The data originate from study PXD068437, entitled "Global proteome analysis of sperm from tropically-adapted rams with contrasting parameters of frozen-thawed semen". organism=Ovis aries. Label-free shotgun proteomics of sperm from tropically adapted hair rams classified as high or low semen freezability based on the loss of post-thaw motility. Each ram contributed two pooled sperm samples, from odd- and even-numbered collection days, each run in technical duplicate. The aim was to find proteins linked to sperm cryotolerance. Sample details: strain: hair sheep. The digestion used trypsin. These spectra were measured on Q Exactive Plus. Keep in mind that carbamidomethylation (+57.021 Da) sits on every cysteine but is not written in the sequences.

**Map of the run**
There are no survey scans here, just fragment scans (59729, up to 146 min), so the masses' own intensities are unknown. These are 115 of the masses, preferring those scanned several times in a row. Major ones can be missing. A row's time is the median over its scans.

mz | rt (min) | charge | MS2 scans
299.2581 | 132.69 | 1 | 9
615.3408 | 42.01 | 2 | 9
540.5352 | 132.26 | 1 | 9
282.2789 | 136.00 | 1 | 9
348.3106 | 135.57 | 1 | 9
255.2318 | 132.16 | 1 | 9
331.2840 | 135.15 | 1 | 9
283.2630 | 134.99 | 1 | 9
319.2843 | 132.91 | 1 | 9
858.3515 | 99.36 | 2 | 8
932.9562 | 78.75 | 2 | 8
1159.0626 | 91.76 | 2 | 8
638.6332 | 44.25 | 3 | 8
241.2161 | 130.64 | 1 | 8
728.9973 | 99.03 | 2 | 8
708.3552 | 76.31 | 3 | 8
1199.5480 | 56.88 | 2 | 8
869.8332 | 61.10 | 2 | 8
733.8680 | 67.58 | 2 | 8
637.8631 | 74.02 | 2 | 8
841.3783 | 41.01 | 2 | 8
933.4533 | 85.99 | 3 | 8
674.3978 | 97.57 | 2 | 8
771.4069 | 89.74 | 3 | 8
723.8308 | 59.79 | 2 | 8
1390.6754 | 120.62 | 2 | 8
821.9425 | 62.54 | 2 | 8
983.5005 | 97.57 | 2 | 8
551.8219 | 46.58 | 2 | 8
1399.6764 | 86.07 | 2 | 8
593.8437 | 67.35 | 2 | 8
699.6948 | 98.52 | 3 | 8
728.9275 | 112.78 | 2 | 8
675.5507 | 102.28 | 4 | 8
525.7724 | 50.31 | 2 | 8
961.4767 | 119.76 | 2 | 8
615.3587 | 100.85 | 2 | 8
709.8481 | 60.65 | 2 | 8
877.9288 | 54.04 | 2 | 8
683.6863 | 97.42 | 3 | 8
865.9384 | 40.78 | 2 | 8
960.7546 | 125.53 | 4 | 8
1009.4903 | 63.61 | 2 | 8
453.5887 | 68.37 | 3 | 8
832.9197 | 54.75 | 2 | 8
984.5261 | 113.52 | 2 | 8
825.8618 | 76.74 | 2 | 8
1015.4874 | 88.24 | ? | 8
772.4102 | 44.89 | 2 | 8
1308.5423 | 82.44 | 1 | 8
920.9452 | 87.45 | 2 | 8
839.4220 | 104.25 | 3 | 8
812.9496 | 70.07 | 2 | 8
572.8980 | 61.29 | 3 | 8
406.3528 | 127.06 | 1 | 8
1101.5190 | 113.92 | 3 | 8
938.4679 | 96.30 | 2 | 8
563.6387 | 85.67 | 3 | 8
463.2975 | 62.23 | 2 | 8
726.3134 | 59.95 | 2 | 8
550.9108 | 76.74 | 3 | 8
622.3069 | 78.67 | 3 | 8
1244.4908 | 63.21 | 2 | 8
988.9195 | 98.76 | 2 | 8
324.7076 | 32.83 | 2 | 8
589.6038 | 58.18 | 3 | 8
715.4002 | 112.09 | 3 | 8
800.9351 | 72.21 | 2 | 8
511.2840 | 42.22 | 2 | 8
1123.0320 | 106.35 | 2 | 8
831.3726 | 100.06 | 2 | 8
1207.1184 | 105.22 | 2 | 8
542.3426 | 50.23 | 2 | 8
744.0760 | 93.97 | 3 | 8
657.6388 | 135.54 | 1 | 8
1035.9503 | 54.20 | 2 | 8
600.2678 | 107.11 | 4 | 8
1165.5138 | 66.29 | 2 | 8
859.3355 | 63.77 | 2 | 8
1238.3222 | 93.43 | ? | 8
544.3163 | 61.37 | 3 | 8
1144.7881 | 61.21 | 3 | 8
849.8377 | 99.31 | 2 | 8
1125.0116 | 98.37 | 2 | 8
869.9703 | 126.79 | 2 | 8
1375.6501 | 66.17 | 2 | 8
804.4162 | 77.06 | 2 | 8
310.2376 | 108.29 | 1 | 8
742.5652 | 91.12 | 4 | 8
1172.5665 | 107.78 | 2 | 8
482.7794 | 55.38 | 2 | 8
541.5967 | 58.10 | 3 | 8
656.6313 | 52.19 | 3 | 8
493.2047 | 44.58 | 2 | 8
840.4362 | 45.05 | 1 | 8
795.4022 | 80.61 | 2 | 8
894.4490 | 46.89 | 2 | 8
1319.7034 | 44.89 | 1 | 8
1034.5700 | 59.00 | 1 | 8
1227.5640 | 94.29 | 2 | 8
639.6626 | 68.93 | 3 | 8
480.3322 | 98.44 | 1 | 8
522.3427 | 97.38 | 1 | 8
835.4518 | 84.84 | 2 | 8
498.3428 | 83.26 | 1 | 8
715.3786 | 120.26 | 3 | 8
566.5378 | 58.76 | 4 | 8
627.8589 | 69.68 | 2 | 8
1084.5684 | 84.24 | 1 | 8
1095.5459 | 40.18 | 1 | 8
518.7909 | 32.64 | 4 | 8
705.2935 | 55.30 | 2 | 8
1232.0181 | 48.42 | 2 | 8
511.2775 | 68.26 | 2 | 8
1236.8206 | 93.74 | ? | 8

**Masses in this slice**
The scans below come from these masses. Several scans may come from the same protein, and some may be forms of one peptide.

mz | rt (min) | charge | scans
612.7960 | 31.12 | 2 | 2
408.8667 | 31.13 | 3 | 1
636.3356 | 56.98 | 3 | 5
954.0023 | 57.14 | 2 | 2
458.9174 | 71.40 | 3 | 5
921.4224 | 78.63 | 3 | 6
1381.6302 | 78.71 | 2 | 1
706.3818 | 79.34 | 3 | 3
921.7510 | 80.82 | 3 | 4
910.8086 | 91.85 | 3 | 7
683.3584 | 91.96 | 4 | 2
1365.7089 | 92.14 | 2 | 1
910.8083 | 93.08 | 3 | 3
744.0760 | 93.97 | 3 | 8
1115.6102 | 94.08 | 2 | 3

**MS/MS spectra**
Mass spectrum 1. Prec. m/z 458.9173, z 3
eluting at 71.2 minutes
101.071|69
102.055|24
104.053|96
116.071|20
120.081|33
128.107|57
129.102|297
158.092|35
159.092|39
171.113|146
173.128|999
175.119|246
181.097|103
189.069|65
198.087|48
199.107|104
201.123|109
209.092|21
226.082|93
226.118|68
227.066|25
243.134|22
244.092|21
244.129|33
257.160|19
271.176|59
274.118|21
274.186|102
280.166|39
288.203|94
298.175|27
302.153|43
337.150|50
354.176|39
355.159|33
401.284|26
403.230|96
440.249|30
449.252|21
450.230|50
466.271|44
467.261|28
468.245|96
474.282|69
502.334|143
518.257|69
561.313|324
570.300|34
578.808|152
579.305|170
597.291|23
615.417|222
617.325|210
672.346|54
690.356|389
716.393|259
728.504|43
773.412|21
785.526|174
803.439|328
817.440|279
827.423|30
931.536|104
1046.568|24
Ranking:
* SLQDKLESWLR - confident
Interpreted peaks: 101.071 imm. Q; 102.055 imm. E; 158.092 y1-NH3+; 159.092 imm. W; 173.128 a2+; 175.119 y1+; 201.123 b2+; 243.134 internal-LE; 244.092 internal-QD; 244.129 internal-DK; 271.176 y2-NH3+; 274.118 internal-SW; 288.203 y2+; 466.271 y7++; 474.282 y3+; 561.313 y4+; 578.808 y9-H2O++; 579.305 y9-NH3++; 672.346 y5-H2O+; 690.356 y5+; 803.439 y6+; 931.536 y7+; 1046.568 y8+
Likely co-fragmented peptide: MGILTLLR (2+, m/z 458.79): 189.069 b2+; 302.153 b3+; 401.284 y3+; 502.334 y4+; 615.417 y5+; 728.504 y6+; 785.526 y7+

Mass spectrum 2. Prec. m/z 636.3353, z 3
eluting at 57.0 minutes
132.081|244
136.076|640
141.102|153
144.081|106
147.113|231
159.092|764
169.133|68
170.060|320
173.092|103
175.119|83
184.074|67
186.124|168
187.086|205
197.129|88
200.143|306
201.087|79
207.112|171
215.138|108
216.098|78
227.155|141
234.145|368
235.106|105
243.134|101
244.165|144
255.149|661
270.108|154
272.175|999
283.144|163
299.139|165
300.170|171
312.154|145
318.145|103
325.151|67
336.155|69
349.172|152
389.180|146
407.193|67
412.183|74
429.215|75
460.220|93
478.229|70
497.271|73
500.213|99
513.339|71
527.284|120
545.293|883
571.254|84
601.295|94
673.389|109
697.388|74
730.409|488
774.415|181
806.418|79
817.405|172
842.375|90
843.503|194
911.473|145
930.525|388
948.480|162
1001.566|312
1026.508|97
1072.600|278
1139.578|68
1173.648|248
Ranking:
* WLEASFTAASLGKPVDSK - confident
Interpreted peaks: 147.113 y1+; 159.092 imm. W; 169.133 internal-PV-CO; 173.092 internal-TA; 186.124 internal-GK; 197.129 internal-PV; 201.087 internal-EA; 207.112 internal-SF-CO; 215.138 internal-LE-CO; 234.145 y2+; 235.106 internal-SF; 243.134 internal-LE; 272.175 a2+; 300.170 b2+; 312.154 internal-PVD; 318.145 internal-SFT-H2O; 336.155 internal-SFT; 349.172 y3+; 407.193 internal-ASFT; 429.215 b3+; 527.284 y5-H2O+; 545.293 y5+; 673.389 y6+; 730.409 y7+; 930.525 y9+; 1001.566 y10+; 1072.600 y11+; 1173.648 y12+

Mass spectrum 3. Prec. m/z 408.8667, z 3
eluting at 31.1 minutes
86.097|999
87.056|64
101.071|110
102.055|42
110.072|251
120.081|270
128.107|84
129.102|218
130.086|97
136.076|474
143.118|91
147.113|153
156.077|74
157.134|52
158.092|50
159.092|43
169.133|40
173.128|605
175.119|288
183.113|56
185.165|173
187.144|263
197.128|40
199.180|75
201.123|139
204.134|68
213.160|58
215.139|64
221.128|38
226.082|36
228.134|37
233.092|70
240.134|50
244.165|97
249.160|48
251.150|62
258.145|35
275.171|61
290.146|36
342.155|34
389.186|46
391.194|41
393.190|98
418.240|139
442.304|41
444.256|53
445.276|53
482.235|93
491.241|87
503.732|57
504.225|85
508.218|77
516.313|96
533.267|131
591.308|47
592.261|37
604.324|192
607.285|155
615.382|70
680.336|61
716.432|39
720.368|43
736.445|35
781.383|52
Ranking:
* SLQDTFDKDR - confident
Interpreted peaks: 86.097 imm. L/I; 101.071 imm. Q; 120.081 imm. F; 158.092 y1-NH3+; 173.128 a2+; 175.119 y1+; 183.113 b2-H2O+; 201.123 b2+; 290.146 y2+; 391.194 y6++; 418.240 y3+; 503.732 y8-H2O++; 504.225 y8-NH3++; 533.267 y4+; 680.336 y5+; 781.383 y6+

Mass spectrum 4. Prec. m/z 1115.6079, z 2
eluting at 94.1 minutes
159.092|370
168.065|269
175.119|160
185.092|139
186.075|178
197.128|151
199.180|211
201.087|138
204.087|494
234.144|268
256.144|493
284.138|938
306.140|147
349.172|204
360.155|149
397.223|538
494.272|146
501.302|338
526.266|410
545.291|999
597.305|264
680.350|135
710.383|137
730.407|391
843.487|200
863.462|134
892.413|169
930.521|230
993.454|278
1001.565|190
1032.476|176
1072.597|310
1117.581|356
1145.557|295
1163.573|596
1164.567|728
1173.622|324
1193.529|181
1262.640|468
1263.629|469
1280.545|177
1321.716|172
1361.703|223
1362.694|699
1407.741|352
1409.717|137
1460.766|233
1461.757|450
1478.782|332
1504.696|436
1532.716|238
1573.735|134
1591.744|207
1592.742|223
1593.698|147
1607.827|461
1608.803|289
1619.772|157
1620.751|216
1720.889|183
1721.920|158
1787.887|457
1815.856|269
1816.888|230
Against scan 2, this peptide measures about 323.22 Da heavier. The peaks in common include that scan's y2+, y3+, y5+, y7+, y9+, y10+ and y11+.
Ranking:
* LLPWLEASFTAASLGKPVDSK - confident
Interpreted peaks: 159.092 imm. W; 199.180 a2+; 234.144 y2+; 349.172 y3+; 397.223 internal-LPW; 526.266 internal-PWLE; 545.291 y5+; 597.305 internal-PWLEA; 730.407 y7+; 843.487 y8+; 930.521 y9+; 1001.565 y10+; 1072.597 y11+; 1407.741 y14+; 1460.766 y15-H2O+; 1461.757 y15-NH3+; 1478.782 y15+; 1607.827 y16+; 1720.889 y17+

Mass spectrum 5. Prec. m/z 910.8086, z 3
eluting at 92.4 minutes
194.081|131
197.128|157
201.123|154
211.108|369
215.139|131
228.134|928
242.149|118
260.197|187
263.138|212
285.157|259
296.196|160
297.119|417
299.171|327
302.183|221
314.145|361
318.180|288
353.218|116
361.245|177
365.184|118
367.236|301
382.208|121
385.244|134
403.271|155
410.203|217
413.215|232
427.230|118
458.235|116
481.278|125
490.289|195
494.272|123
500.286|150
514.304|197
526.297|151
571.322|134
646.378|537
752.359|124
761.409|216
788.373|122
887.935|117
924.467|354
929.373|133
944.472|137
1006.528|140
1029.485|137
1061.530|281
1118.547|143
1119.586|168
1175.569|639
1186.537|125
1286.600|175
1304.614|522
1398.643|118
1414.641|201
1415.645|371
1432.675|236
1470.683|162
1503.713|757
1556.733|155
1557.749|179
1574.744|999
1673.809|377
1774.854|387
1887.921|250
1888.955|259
Ranking:
* VQGQLFGILTVAAQEGGHYDGVETIK - confident
Interpreted peaks: 197.128 internal-LT-H2O; 201.123 internal-TV; 211.108 b2-NH3+; 215.139 internal-LT; 228.134 b2+; 242.149 internal-QL; 260.197 y2+; 285.157 b3+; 299.171 internal-GQL; 314.145 internal-QGQ; 318.180 internal-LFG; 361.245 y3+; 385.244 internal-GILT; 413.215 b4+; 427.230 internal-QGQL; 490.289 y4+; 526.297 b5+; 646.378 y6+; 752.359 y14++; 761.409 y7+; 887.935 y17++; 924.467 y8+; 944.472 y18++; 1061.530 y9+; 1118.547 y10+; 1175.569 y11+; 1286.600 y12-H2O+; 1304.614 y12+; 1415.645 y13-NH3+; 1432.675 y13+; 1503.713 y14+; 1556.733 y15-H2O+; 1557.749 y15-H2O+ iso1; 1574.744 y15+; 1673.809 y16+; 1774.854 y17+

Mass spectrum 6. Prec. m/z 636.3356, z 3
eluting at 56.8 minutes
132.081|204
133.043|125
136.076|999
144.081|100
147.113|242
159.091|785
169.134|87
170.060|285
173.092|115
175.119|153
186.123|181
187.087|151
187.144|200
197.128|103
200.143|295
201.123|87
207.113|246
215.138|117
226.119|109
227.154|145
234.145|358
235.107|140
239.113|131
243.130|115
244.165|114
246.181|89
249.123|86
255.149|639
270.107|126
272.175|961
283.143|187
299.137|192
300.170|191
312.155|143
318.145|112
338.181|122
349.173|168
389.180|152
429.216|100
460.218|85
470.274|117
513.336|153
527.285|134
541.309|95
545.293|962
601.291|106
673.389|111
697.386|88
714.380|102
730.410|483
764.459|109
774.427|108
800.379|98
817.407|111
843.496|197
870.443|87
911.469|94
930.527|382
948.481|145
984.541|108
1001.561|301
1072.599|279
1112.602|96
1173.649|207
Same precursor as scan 2 and at about the same time. Shared peaks include scan 2's y3+, y5+, y6+, y7+, y9+, y10+, y11+ and y12+.
Ranking:
* WLEASFTAASLGKPVDSK - confident
Interpreted peaks: 147.113 y1+; 159.091 imm. W; 169.134 internal-PV-CO; 173.092 internal-TA; 186.123 internal-GK; 197.128 internal-PV; 201.123 internal-SL; 207.113 internal-SF-CO; 234.145 y2+; 235.107 internal-SF; 249.123 internal-FT; 272.175 a2+; 300.170 b2+; 312.155 internal-PVD; 349.173 y3+; 429.216 b3+; 527.285 y5-H2O+; 545.293 y5+; 673.389 y6+; 730.410 y7+; 843.496 y8+; 930.527 y9+; 984.541 y10-NH3+; 1001.561 y10+; 1072.599 y11+; 1173.649 y12+

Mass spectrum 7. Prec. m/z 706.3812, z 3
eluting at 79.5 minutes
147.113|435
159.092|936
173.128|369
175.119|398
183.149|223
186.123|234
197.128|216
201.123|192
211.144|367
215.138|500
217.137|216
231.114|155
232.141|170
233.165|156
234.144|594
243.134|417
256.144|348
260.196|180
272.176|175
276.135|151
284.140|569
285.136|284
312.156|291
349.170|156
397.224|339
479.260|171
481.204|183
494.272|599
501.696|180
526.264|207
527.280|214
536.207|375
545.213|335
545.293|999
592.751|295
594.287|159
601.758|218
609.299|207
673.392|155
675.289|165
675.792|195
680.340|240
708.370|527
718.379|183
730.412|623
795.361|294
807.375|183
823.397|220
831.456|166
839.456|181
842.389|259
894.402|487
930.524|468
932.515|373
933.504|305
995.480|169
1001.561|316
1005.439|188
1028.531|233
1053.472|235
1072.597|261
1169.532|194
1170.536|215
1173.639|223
Relative to scan 4, this peptide measures about 113.08 Da lighter. The peaks in common include that scan's y2+, y3+, y5+, y7+, y9+, y10+ and y11+.
Ranking:
* LPWLEASFTAASLGKPVDSK - confident
Interpreted peaks: 147.113 y1+; 159.092 imm. W; 183.149 a2+; 211.144 b2+; 234.144 y2+; 312.156 internal-PVD; 349.170 y3+; 397.224 b3+; 526.264 internal-PWLE; 527.280 y5-H2O+; 545.293 y5+; 673.392 y6+; 730.412 y7+; 930.524 y9+; 1001.561 y10+; 1072.597 y11+; 1173.639 y12+

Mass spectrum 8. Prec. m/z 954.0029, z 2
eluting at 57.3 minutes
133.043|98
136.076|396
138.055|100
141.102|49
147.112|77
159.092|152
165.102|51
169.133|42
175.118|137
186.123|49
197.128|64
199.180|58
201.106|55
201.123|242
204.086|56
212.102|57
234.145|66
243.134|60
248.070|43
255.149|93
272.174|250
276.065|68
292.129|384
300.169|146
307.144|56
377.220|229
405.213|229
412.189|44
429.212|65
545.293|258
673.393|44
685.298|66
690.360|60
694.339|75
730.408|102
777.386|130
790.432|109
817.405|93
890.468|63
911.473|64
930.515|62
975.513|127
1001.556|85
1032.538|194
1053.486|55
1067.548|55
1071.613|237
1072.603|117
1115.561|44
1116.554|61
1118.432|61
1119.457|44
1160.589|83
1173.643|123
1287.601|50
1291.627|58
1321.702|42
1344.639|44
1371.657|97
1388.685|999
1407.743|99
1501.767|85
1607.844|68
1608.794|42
Same neutral mass as scan 6, in a different charge state. The peaks in common include scan 6's y2+, y5+, y6+, y7+, y9+, y10+, y11+ and y12+.
Ranking:
* WLEASFTAASLGKPVDSK - confident
Interpreted peaks: 147.112 y1+; 159.092 imm. W; 234.145 y2+; 272.174 a2+; 300.169 b2+; 429.212 b3+; 545.293 y5+; 673.393 y6+; 730.408 y7+; 930.515 y9+; 1001.556 y10+; 1072.603 y11+; 1173.643 y12+; 1407.743 y14+; 1607.844 y16+

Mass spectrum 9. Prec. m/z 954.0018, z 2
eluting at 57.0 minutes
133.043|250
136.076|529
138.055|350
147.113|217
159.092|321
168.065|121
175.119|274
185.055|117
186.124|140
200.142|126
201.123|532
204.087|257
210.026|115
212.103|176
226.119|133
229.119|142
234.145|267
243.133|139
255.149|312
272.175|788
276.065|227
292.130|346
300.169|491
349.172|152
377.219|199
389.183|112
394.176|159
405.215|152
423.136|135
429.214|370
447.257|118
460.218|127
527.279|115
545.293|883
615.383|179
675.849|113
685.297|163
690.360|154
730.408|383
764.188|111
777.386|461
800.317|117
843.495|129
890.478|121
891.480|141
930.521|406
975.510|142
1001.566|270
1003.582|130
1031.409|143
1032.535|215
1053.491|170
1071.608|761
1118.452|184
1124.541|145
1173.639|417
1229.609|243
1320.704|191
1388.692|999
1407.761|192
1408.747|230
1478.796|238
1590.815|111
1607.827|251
The same precursor as scan 8 and at about the same time. The peaks in common include that scan's y2+, y5+, y7+, y9+, y10+, y12+, y14+ and y16+.
Ranking:
* WLEASFTAASLGKPVDSK - confident
Interpreted peaks: 147.113 y1+; 159.092 imm. W; 234.145 y2+; 272.175 a2+; 300.169 b2+; 349.172 y3+; 429.214 b3+; 527.279 y5-H2O+; 545.293 y5+; 730.408 y7+; 843.495 y8+; 930.521 y9+; 1001.566 y10+; 1173.639 y12+; 1320.704 y13+; 1407.761 y14+; 1478.796 y15+; 1590.815 y16-NH3+; 1607.827 y16+

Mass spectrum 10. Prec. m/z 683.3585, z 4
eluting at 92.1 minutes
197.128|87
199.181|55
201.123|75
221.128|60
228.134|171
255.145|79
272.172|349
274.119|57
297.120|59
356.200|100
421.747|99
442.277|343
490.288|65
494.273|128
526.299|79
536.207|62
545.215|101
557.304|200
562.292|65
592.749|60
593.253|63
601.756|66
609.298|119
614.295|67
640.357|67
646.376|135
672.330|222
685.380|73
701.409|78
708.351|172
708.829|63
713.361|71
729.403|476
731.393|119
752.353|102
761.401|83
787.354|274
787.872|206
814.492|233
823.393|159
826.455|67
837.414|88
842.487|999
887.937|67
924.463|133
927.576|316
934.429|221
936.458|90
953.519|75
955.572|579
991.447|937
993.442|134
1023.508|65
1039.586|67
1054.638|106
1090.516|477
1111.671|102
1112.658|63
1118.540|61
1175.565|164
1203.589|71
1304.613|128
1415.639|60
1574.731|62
The same neutral mass as scan 5, in a different charge state and at about the same time. Shared peaks include scan 5's y7+, y8+, y10+, y11+, y12+, y14++, y15+ and y17++.
Ranking:
* VQGQLFGILTVAAQEGGHYDGVETIK - confident
Interpreted peaks: 228.134 b2+; 490.288 y4+; 526.299 b5+; 646.376 y6+; 713.361 b7-NH3+; 752.353 y14++; 761.401 y7+; 787.872 y15++; 826.455 b8-NH3+; 837.414 y16++; 887.937 y17++; 924.463 y8+; 1039.586 b10-H2O+; 1118.540 y10+; 1175.565 y11+; 1304.613 y12+; 1415.639 y13-NH3+; 1574.731 y15+
Likely co-fragmented peptide: RPFGISALIVGFDDDGIPR (3+, m/z 682.37): 272.172 y2+; 442.277 y4+; 557.304 y5+; 672.330 y6+; 729.403 b7+; 787.354 y7+; 842.487 b8+; 934.429 y8+; 955.572 b9+; 991.447 y9+; 1054.638 b10+; 1090.516 y10+; 1203.589 y11+

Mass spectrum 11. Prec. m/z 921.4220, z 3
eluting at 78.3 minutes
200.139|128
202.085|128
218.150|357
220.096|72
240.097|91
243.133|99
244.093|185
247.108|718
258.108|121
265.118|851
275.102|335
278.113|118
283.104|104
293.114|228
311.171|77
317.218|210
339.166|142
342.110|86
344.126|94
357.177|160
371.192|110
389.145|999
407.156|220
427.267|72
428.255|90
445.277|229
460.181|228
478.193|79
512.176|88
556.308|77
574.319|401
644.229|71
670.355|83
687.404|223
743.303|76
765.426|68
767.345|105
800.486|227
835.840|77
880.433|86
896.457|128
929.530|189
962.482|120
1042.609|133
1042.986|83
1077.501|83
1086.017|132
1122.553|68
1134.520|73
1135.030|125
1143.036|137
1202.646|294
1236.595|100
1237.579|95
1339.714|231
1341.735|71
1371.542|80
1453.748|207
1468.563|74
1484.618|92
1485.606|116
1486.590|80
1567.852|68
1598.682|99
Ranking:
* EYNANSCDQNLNHCLELIEQVAK - confident
Interpreted peaks: 200.139 y2-H2O+; 218.150 y2+; 240.097 internal-EQ-H2O; 243.133 internal-LE; 244.093 internal-DQ; 258.108 internal-EQ; 265.118 a2+; 275.102 b2-H2O+; 278.113 internal-YN; 293.114 b2+; 317.218 y3+; 339.166 internal-EQV-H2O; 357.177 internal-EQV; 371.192 internal-IEQ; 389.145 b3-H2O+; 407.156 b3+; 427.267 y4-H2O+; 428.255 y4-NH3+; 445.277 y4+; 460.181 b4-H2O+; 478.193 b4+; 556.308 y5-H2O+; 574.319 y5+; 670.355 y11++; 687.404 y6+; 800.486 y7+; 896.457 y15-NH3++; 929.530 y8+; 962.482 y16++; 1042.609 y9+; 1077.501 y18-NH3++; 1086.017 y18++; 1134.520 y19-NH3++; 1135.030 y19-NH3++ iso1; 1143.036 y19++; 1202.646 y10+; 1339.714 y11+; 1453.748 y12+

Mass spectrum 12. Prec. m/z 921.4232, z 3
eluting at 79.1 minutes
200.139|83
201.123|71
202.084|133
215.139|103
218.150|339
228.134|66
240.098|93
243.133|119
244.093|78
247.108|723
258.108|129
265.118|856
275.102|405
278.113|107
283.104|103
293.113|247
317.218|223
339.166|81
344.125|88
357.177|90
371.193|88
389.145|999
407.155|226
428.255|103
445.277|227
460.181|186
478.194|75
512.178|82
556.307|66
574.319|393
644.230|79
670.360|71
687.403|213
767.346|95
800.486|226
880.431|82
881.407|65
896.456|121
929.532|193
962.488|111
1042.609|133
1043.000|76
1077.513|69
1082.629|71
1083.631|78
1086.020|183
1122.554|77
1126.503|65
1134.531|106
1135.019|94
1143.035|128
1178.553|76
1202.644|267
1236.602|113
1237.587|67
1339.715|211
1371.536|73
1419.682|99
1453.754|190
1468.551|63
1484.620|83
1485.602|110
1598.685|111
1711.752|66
The same precursor as scan 11. The peaks in common include that scan's y9+, y10+, y11+, y11++, y12+, y16++, y18++ and y19++.
Ranking:
* EYNANSCDQNLNHCLELIEQVAK - confident
Interpreted peaks: 200.139 y2-H2O+; 201.123 y2-NH3+; 215.139 internal-LE-CO; 218.150 y2+; 228.134 internal-NL; 240.098 internal-EQ-H2O; 243.133 internal-LE; 244.093 internal-DQ; 258.108 internal-EQ; 265.118 a2+; 275.102 b2-H2O+; 278.113 internal-YN; 293.113 b2+; 317.218 y3+; 339.166 internal-EQV-H2O; 357.177 internal-EQV; 371.193 internal-IEQ; 389.145 b3-H2O+; 407.155 b3+; 428.255 y4-NH3+; 445.277 y4+; 460.181 b4-H2O+; 478.194 b4+; 556.307 y5-H2O+; 574.319 y5+; 670.360 y11++; 687.403 y6+; 800.486 y7+; 896.456 y15-NH3++; 929.532 y8+; 962.488 y16++; 1042.609 y9+; 1086.020 y18++; 1134.531 y19-NH3++; 1143.035 y19++; 1178.553 y20++; 1202.644 y10+; 1339.715 y11+; 1453.754 y12+

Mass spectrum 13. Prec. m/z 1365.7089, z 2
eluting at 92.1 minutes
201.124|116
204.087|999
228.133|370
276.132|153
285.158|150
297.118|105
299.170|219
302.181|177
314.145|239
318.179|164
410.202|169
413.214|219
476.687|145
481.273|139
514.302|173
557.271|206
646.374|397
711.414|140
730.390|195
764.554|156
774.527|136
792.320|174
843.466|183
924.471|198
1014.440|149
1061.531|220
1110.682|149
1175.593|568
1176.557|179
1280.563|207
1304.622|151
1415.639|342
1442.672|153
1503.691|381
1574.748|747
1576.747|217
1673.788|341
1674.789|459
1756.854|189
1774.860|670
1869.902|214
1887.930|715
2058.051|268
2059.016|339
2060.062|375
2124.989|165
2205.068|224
Same neutral mass as scan 5, at another charge and at about the same time. Recurring here: scan 5's y6+, y8+, y9+, y12+, y14+, y15+, y16+ and y17+.
Ranking:
* VQGQLFGILTVAAQEGGHYDGVETIK - confident
Interpreted peaks: 201.124 internal-TV; 228.133 b2+; 285.158 b3+; 299.170 internal-GQL; 314.145 internal-QGQ; 318.179 internal-LFG; 413.214 b4+; 646.374 y6+; 730.390 b7+; 843.466 b8+; 924.471 y8+; 1061.531 y9+; 1304.622 y12+; 1415.639 y13-NH3+; 1503.691 y14+; 1574.748 y15+; 1673.788 y16+; 1674.789 y16+ iso1; 1756.854 y17-H2O+; 1774.860 y17+; 1869.902 y18-H2O+; 1887.930 y18+; 2058.051 y20+

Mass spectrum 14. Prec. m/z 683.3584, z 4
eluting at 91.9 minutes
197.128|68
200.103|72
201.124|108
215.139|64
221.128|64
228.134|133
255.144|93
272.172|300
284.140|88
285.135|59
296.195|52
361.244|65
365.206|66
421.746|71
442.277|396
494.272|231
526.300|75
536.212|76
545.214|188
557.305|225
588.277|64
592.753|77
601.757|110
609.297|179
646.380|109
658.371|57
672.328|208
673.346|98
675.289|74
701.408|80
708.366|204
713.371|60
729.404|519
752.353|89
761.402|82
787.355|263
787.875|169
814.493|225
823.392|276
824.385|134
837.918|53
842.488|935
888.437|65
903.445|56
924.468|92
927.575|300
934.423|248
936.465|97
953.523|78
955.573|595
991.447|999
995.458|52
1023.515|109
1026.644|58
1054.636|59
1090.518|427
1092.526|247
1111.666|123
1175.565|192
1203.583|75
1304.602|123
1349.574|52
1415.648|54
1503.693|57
The same precursor as scan 10 and at about the same time. The peaks in common include that scan's b5+, y6+, y7+, y8+, y11+, y12+, y14++ and y15++.
Ranking:
* VQGQLFGILTVAAQEGGHYDGVETIK - probable
Interpreted peaks: 228.134 b2+; 361.244 y3+; 526.300 b5+; 588.277 y11++; 646.380 y6+; 713.371 b7-NH3+; 752.353 y14++; 761.402 y7+; 787.875 y15++; 924.468 y8+; 1175.565 y11+; 1304.602 y12+; 1415.648 y13-NH3+; 1503.693 y14+
Likely co-fragmented peptide: RPFGISALIVGFDDDGIPR (3+, m/z 682.37): 272.172 y2+; 442.277 y4+; 557.305 y5+; 672.328 y6+; 729.404 b7+; 787.355 y7+; 842.488 b8+; 934.423 y8+; 955.573 b9+; 991.447 y9+; 1054.636 b10+; 1090.518 y10+; 1111.666 b11+

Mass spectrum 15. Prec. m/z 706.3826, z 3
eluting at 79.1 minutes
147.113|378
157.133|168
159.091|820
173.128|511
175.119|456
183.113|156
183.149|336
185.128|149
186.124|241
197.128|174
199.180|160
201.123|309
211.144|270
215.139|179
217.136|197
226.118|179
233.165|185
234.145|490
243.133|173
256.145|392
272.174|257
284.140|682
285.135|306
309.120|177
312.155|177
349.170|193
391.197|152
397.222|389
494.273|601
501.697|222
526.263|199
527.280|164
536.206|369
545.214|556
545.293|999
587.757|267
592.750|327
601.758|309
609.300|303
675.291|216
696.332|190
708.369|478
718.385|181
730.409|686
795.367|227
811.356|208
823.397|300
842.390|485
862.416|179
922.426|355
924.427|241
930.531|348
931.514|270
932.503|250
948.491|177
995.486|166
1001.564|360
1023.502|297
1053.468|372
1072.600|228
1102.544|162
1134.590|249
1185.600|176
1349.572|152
Same precursor as scan 7 and at about the same time. The peaks in common include scan 7's y1+, y2+, y3+, y5+, y7+, y9+, y10+ and y11+.
Ranking:
* LPWLEASFTAASLGKPVDSK - confident
Interpreted peaks: 147.113 y1+; 159.091 imm. W; 183.149 a2+; 211.144 b2+; 234.145 y2+; 312.155 internal-PVD; 349.170 y3+; 391.197 internal-FTAA; 397.222 b3+; 526.263 internal-PWLE; 527.280 y5-H2O+; 545.293 y5+; 730.409 y7+; 930.531 y9+; 1001.564 y10+; 1072.600 y11+

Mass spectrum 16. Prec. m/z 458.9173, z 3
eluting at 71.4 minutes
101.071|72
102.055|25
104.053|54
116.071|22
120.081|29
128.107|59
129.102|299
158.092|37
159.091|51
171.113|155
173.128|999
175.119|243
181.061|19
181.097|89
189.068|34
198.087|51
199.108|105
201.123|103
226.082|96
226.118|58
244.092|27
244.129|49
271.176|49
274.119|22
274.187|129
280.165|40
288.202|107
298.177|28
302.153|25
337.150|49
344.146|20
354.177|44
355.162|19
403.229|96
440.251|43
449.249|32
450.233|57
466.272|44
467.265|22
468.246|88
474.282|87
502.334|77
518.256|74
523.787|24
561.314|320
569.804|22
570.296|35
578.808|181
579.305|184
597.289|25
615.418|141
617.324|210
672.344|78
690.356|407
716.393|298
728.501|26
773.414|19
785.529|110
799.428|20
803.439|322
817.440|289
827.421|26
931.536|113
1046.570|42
The same precursor as scan 1 and at about the same time. Shared peaks include that scan's y2+, y3+, y4+, y5+, y6+, y7+, y7++ and y8+.
Ranking:
* SLQDKLESWLR - confident
Interpreted peaks: 101.071 imm. Q; 102.055 imm. E; 158.092 y1-NH3+; 159.091 imm. W; 173.128 a2+; 175.119 y1+; 201.123 b2+; 244.092 internal-QD; 244.129 internal-DK; 271.176 y2-NH3+; 274.119 internal-SW; 288.202 y2+; 466.272 y7++; 474.282 y3+; 523.787 y8++; 561.314 y4+; 578.808 y9-H2O++; 579.305 y9-NH3++; 672.344 y5-H2O+; 690.356 y5+; 803.439 y6+; 931.536 y7+; 1046.570 y8+

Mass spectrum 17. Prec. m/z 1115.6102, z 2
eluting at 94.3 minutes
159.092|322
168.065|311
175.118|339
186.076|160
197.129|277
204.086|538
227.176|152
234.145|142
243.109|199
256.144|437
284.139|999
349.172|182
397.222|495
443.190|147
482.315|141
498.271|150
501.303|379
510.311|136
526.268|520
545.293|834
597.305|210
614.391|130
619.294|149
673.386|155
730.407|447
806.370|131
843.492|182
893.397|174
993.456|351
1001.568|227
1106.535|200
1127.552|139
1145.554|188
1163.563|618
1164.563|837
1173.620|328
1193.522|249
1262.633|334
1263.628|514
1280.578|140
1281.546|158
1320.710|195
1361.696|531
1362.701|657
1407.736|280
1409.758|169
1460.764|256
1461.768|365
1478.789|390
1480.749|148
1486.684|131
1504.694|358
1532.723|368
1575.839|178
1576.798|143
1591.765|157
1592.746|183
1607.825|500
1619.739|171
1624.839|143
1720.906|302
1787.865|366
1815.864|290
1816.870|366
The same precursor as scan 4 and at about the same time. Recurring here: scan 4's y5+, y7+, y8+, y10+, y14+, y15+, y16+ and y17+.
Ranking:
* LLPWLEASFTAASLGKPVDSK - confident
Interpreted peaks: 159.092 imm. W; 227.176 b2+; 234.145 y2+; 349.172 y3+; 397.222 internal-LPW; 482.315 a4+; 510.311 b4+; 526.268 internal-PWLE; 545.293 y5+; 597.305 internal-PWLEA; 673.386 y6+; 730.407 y7+; 843.492 y8+; 1001.568 y10+; 1320.710 y13+; 1407.736 y14+; 1460.764 y15-H2O+; 1461.768 y15-NH3+; 1478.789 y15+; 1607.825 y16+; 1720.906 y17+

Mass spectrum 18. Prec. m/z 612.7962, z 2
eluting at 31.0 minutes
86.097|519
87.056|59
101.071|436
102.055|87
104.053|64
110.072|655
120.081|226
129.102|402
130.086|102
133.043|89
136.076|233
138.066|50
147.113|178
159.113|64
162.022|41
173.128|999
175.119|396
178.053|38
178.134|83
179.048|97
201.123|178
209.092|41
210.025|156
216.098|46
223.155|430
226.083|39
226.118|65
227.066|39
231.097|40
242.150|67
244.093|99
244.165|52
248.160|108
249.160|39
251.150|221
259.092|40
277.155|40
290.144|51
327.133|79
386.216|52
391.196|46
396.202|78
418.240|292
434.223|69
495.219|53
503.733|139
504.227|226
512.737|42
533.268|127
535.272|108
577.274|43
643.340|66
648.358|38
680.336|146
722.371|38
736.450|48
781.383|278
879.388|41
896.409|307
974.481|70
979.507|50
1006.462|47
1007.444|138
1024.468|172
Same neutral mass as scan 3, in a different charge state and at about the same time. The peaks in common include scan 3's b2+, y1+, y2+, y3+, y4+, y5+, y6+ and y6++.
Ranking:
* SLQDTFDKDR - confident
Interpreted peaks: 86.097 imm. L/I; 101.071 imm. Q; 120.081 imm. F; 173.128 a2+; 175.119 y1+; 201.123 b2+; 216.098 internal-QD-CO; 242.150 internal-LQ; 244.093 internal-QD; 290.144 y2+; 391.196 y6++; 418.240 y3+; 503.733 y8-H2O++; 504.227 y8-NH3++; 512.737 y8++; 533.268 y4+; 680.336 y5+; 781.383 y6+; 879.388 y7-NH3+; 896.409 y7+; 1006.462 y8-H2O+; 1007.444 y8-NH3+; 1024.468 y8+

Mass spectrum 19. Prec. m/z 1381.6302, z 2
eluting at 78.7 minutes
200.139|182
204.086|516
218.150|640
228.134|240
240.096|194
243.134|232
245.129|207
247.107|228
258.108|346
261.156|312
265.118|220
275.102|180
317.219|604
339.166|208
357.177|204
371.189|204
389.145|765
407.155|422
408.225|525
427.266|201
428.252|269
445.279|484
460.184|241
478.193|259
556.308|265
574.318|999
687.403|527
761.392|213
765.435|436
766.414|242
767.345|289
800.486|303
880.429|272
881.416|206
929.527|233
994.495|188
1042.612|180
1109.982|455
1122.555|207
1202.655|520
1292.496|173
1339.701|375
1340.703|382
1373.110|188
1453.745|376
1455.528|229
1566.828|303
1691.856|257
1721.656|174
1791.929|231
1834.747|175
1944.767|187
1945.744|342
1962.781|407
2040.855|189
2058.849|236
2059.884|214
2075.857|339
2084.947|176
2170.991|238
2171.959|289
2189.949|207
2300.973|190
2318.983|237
Same neutral mass as scan 11, in a different charge state and at about the same time. Recurring here: scan 11's y4+, y5+, y6+, y7+, y8+, y9+, y11+ and y12+.
Ranking:
* EYNANSCDQNLNHCLELIEQVAK - confident
Interpreted peaks: 200.139 y2-H2O+; 218.150 y2+; 228.134 internal-NL; 240.096 internal-EQ-H2O; 243.134 internal-LE; 258.108 internal-EQ; 265.118 a2+; 275.102 b2-H2O+; 317.219 y3+; 339.166 internal-EQV-H2O; 357.177 internal-EQV; 371.189 internal-IEQ; 389.145 b3-H2O+; 407.155 b3+; 427.266 y4-H2O+; 428.252 y4-NH3+; 445.279 y4+; 460.184 b4-H2O+; 478.193 b4+; 556.308 y5-H2O+; 574.318 y5+; 687.403 y6+; 800.486 y7+; 929.527 y8+; 1042.612 y9+; 1339.701 y11+; 1340.703 y11+ iso1; 1373.110 precursor-NH3++; 1453.745 y12+; 1566.828 y13+; 1944.767 b16-H2O+; 1945.744 b16-NH3+; 1962.781 b16+; 2075.857 b17+

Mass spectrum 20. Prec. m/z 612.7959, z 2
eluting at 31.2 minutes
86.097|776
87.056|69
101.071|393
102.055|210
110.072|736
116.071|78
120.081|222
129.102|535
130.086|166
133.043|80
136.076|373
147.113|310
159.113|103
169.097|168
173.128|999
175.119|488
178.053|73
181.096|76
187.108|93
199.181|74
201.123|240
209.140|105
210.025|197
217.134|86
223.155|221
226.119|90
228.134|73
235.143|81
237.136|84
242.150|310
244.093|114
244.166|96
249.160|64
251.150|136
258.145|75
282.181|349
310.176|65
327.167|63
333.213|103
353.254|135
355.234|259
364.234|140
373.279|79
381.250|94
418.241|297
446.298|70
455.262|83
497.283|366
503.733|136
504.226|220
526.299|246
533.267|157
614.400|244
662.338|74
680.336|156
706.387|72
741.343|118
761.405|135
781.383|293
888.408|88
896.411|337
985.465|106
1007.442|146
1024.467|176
The same precursor as scan 18 and at about the same time. Recurring here: that scan's b2+, y1+, y3+, y4+, y5+, y6+, y7+ and y8+.
Ranking:
* SLQDTFDKDR - confident
Interpreted peaks: 86.097 imm. L/I; 101.071 imm. Q; 120.081 imm. F; 173.128 a2+; 175.119 y1+; 201.123 b2+; 418.241 y3+; 503.733 y8-H2O++; 504.226 y8-NH3++; 533.267 y4+; 680.336 y5+; 781.383 y6+; 896.411 y7+; 1007.442 y8-NH3+; 1024.467 y8+

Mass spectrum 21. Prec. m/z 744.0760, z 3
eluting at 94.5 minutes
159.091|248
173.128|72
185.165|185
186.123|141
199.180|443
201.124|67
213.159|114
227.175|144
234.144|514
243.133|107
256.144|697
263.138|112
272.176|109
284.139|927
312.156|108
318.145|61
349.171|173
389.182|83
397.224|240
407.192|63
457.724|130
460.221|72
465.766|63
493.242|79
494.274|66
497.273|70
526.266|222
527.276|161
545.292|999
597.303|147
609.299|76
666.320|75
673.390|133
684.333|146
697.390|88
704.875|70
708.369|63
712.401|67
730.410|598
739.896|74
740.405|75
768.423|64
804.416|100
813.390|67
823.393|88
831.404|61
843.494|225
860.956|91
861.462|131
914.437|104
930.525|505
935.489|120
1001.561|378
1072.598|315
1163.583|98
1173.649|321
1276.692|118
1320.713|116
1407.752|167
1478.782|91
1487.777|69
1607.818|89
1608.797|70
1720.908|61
The same neutral mass as scan 17, at another charge and at about the same time. The peaks in common include scan 17's y7+, y8+, y10+, y13+, y14+, y15+, y16+ and y17+.
Ranking:
* LLPWLEASFTAASLGKPVDSK - confident
Interpreted peaks: 159.091 imm. W; 173.128 internal-SL-CO; 186.123 internal-GK; 199.180 a2+; 201.124 internal-SL; 227.175 b2+; 234.144 y2+; 243.133 internal-LE; 256.144 internal-PW-CO; 284.139 internal-PW; 312.156 internal-PVD; 349.171 y3+; 397.224 internal-LPW; 407.192 internal-ASFT; 465.766 y9++; 526.266 internal-PWLE; 527.276 y5-H2O+; 545.292 y5+; 597.303 internal-PWLEA; 673.390 y6+; 684.333 internal-PWLEAS; 712.401 y7-H2O+; 730.410 y7+; 739.896 y15++; 804.416 y16++; 843.494 y8+; 860.956 y17++; 861.462 y17++ iso1; 930.525 y9+; 1001.561 y10+; 1072.598 y11+; 1173.649 y12+; 1320.713 y13+; 1407.752 y14+; 1478.782 y15+; 1607.818 y16+; 1720.908 y17+

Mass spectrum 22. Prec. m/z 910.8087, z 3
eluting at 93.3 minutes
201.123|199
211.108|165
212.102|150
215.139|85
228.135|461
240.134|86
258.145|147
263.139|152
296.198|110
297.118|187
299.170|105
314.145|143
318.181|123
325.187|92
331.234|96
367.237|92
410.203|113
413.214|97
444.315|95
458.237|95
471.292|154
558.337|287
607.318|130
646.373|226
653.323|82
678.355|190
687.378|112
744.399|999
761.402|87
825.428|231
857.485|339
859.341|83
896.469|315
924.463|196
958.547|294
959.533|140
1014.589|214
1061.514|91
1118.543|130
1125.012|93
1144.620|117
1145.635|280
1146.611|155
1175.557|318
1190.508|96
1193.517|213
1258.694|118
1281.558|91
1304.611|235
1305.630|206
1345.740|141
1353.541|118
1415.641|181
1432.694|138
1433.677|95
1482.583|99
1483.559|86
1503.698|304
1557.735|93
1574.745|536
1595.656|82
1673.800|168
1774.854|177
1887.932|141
Same neutral mass as scan 14, at another charge. Recurring here: that scan's b2+, y6+, y7+, y8+, y11+, y12+ and y14+.
Ranking:
* VQGQLFGILTVAAQEGGHYDGVETIK - confident
Interpreted peaks: 211.108 b2-NH3+; 228.135 b2+; 299.170 internal-GQL; 314.145 internal-QGQ; 318.181 internal-LFG; 413.214 b4+; 646.373 y6+; 761.402 y7+; 924.463 y8+; 1061.514 y9+; 1118.543 y10+; 1175.557 y11+; 1304.611 y12+; 1415.641 y13-NH3+; 1503.698 y14+; 1557.735 y15-NH3+; 1574.745 y15+; 1673.800 y16+; 1774.854 y17+; 1887.932 y18+

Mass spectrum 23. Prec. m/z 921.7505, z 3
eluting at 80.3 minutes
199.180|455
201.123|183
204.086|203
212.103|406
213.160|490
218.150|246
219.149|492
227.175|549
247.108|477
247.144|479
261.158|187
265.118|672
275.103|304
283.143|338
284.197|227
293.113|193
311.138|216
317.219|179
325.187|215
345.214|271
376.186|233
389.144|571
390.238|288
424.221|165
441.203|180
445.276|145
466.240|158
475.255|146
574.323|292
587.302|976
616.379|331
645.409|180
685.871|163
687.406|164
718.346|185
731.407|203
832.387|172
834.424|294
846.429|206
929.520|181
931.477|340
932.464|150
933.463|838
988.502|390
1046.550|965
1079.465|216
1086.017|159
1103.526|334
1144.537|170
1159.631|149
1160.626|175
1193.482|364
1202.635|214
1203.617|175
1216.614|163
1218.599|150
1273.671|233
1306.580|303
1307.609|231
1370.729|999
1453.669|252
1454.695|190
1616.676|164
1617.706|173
Compared with scan 12, this peptide measures about 0.98 Da heavier. The peaks in common include scan 12's y2+, y3+, y4+, y5+, y6+, y8+, y10+ and y18++.
Ranking:
* EYNAN[Deamidated]SCDQNLNHCLELIEQVAK - likely
* EYNANSCDQN[Deamidated]LNHCLELIEQVAK - unlikely
Interpreted peaks, assuming the first: 201.123 y2-NH3+; 218.150 y2+; 265.118 a2+; 275.103 b2-H2O+; 293.113 b2+; 317.219 y3+; 389.144 b3-H2O+; 445.276 y4+; 574.323 y5+; 687.406 y6+; 929.520 y8+; 1086.017 y18++; 1202.635 y10+

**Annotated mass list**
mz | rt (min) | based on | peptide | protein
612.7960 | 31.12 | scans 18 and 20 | SLQDTFDKDR | Mitochondria-eating protein (A0A836AAQ4)
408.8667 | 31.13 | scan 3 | SLQDTFDKDR | Mitochondria-eating protein (A0A836AAQ4)
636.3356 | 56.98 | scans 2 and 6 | WLEASFTAASLGKPVDSK | Mitochondria-eating protein (A0A836AAQ4)
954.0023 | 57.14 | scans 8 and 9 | WLEASFTAASLGKPVDSK | Mitochondria-eating protein (A0A836AAQ4)
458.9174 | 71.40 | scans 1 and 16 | SLQDKLESWLR | Mitochondria-eating protein (A0A836AAQ4)
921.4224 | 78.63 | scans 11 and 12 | EYNANSCDQNLNHCLELIEQVAK | Mitochondria-eating protein (A0A836AAQ4)
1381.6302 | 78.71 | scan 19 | EYNANSCDQNLNHCLELIEQVAK | Mitochondria-eating protein (A0A836AAQ4)
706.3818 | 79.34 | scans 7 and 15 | LPWLEASFTAASLGKPVDSK | Mitochondria-eating protein (A0A836AAQ4)
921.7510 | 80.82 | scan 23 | EYNAN[Deamidated]SCDQNLNHCLELIEQVAK (uncertain) | Mitochondria-eating protein (A0A836AAQ4), if the peptide is right
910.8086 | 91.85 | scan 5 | VQGQLFGILTVAAQEGGHYDGVETIK | Mitochondria-eating protein (A0A836AAQ4)
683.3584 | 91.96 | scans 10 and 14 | VQGQLFGILTVAAQEGGHYDGVETIK | Mitochondria-eating protein (A0A836AAQ4)
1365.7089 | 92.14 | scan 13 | VQGQLFGILTVAAQEGGHYDGVETIK | Mitochondria-eating protein (A0A836AAQ4)
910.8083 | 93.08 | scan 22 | VQGQLFGILTVAAQEGGHYDGVETIK | Mitochondria-eating protein (A0A836AAQ4)
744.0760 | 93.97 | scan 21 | LLPWLEASFTAASLGKPVDSK | Mitochondria-eating protein (A0A836AAQ4)
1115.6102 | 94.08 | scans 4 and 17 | LLPWLEASFTAASLGKPVDSK | Mitochondria-eating protein (A0A836AAQ4)

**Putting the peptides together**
- Scans 1, 2, 3, 4, 5, 6, 7, 8, 9, 10, 11, 12, 13, 14, 15, 16, 17, 18, 19, 20, 21 and 22: 7 peptides of Mitochondria-eating protein (JEQ12_017406, A0A836AAQ4). These scans cover residues 16-75, 78-98 and 101-110 of its 639 residues. Scan 23 may belong here too.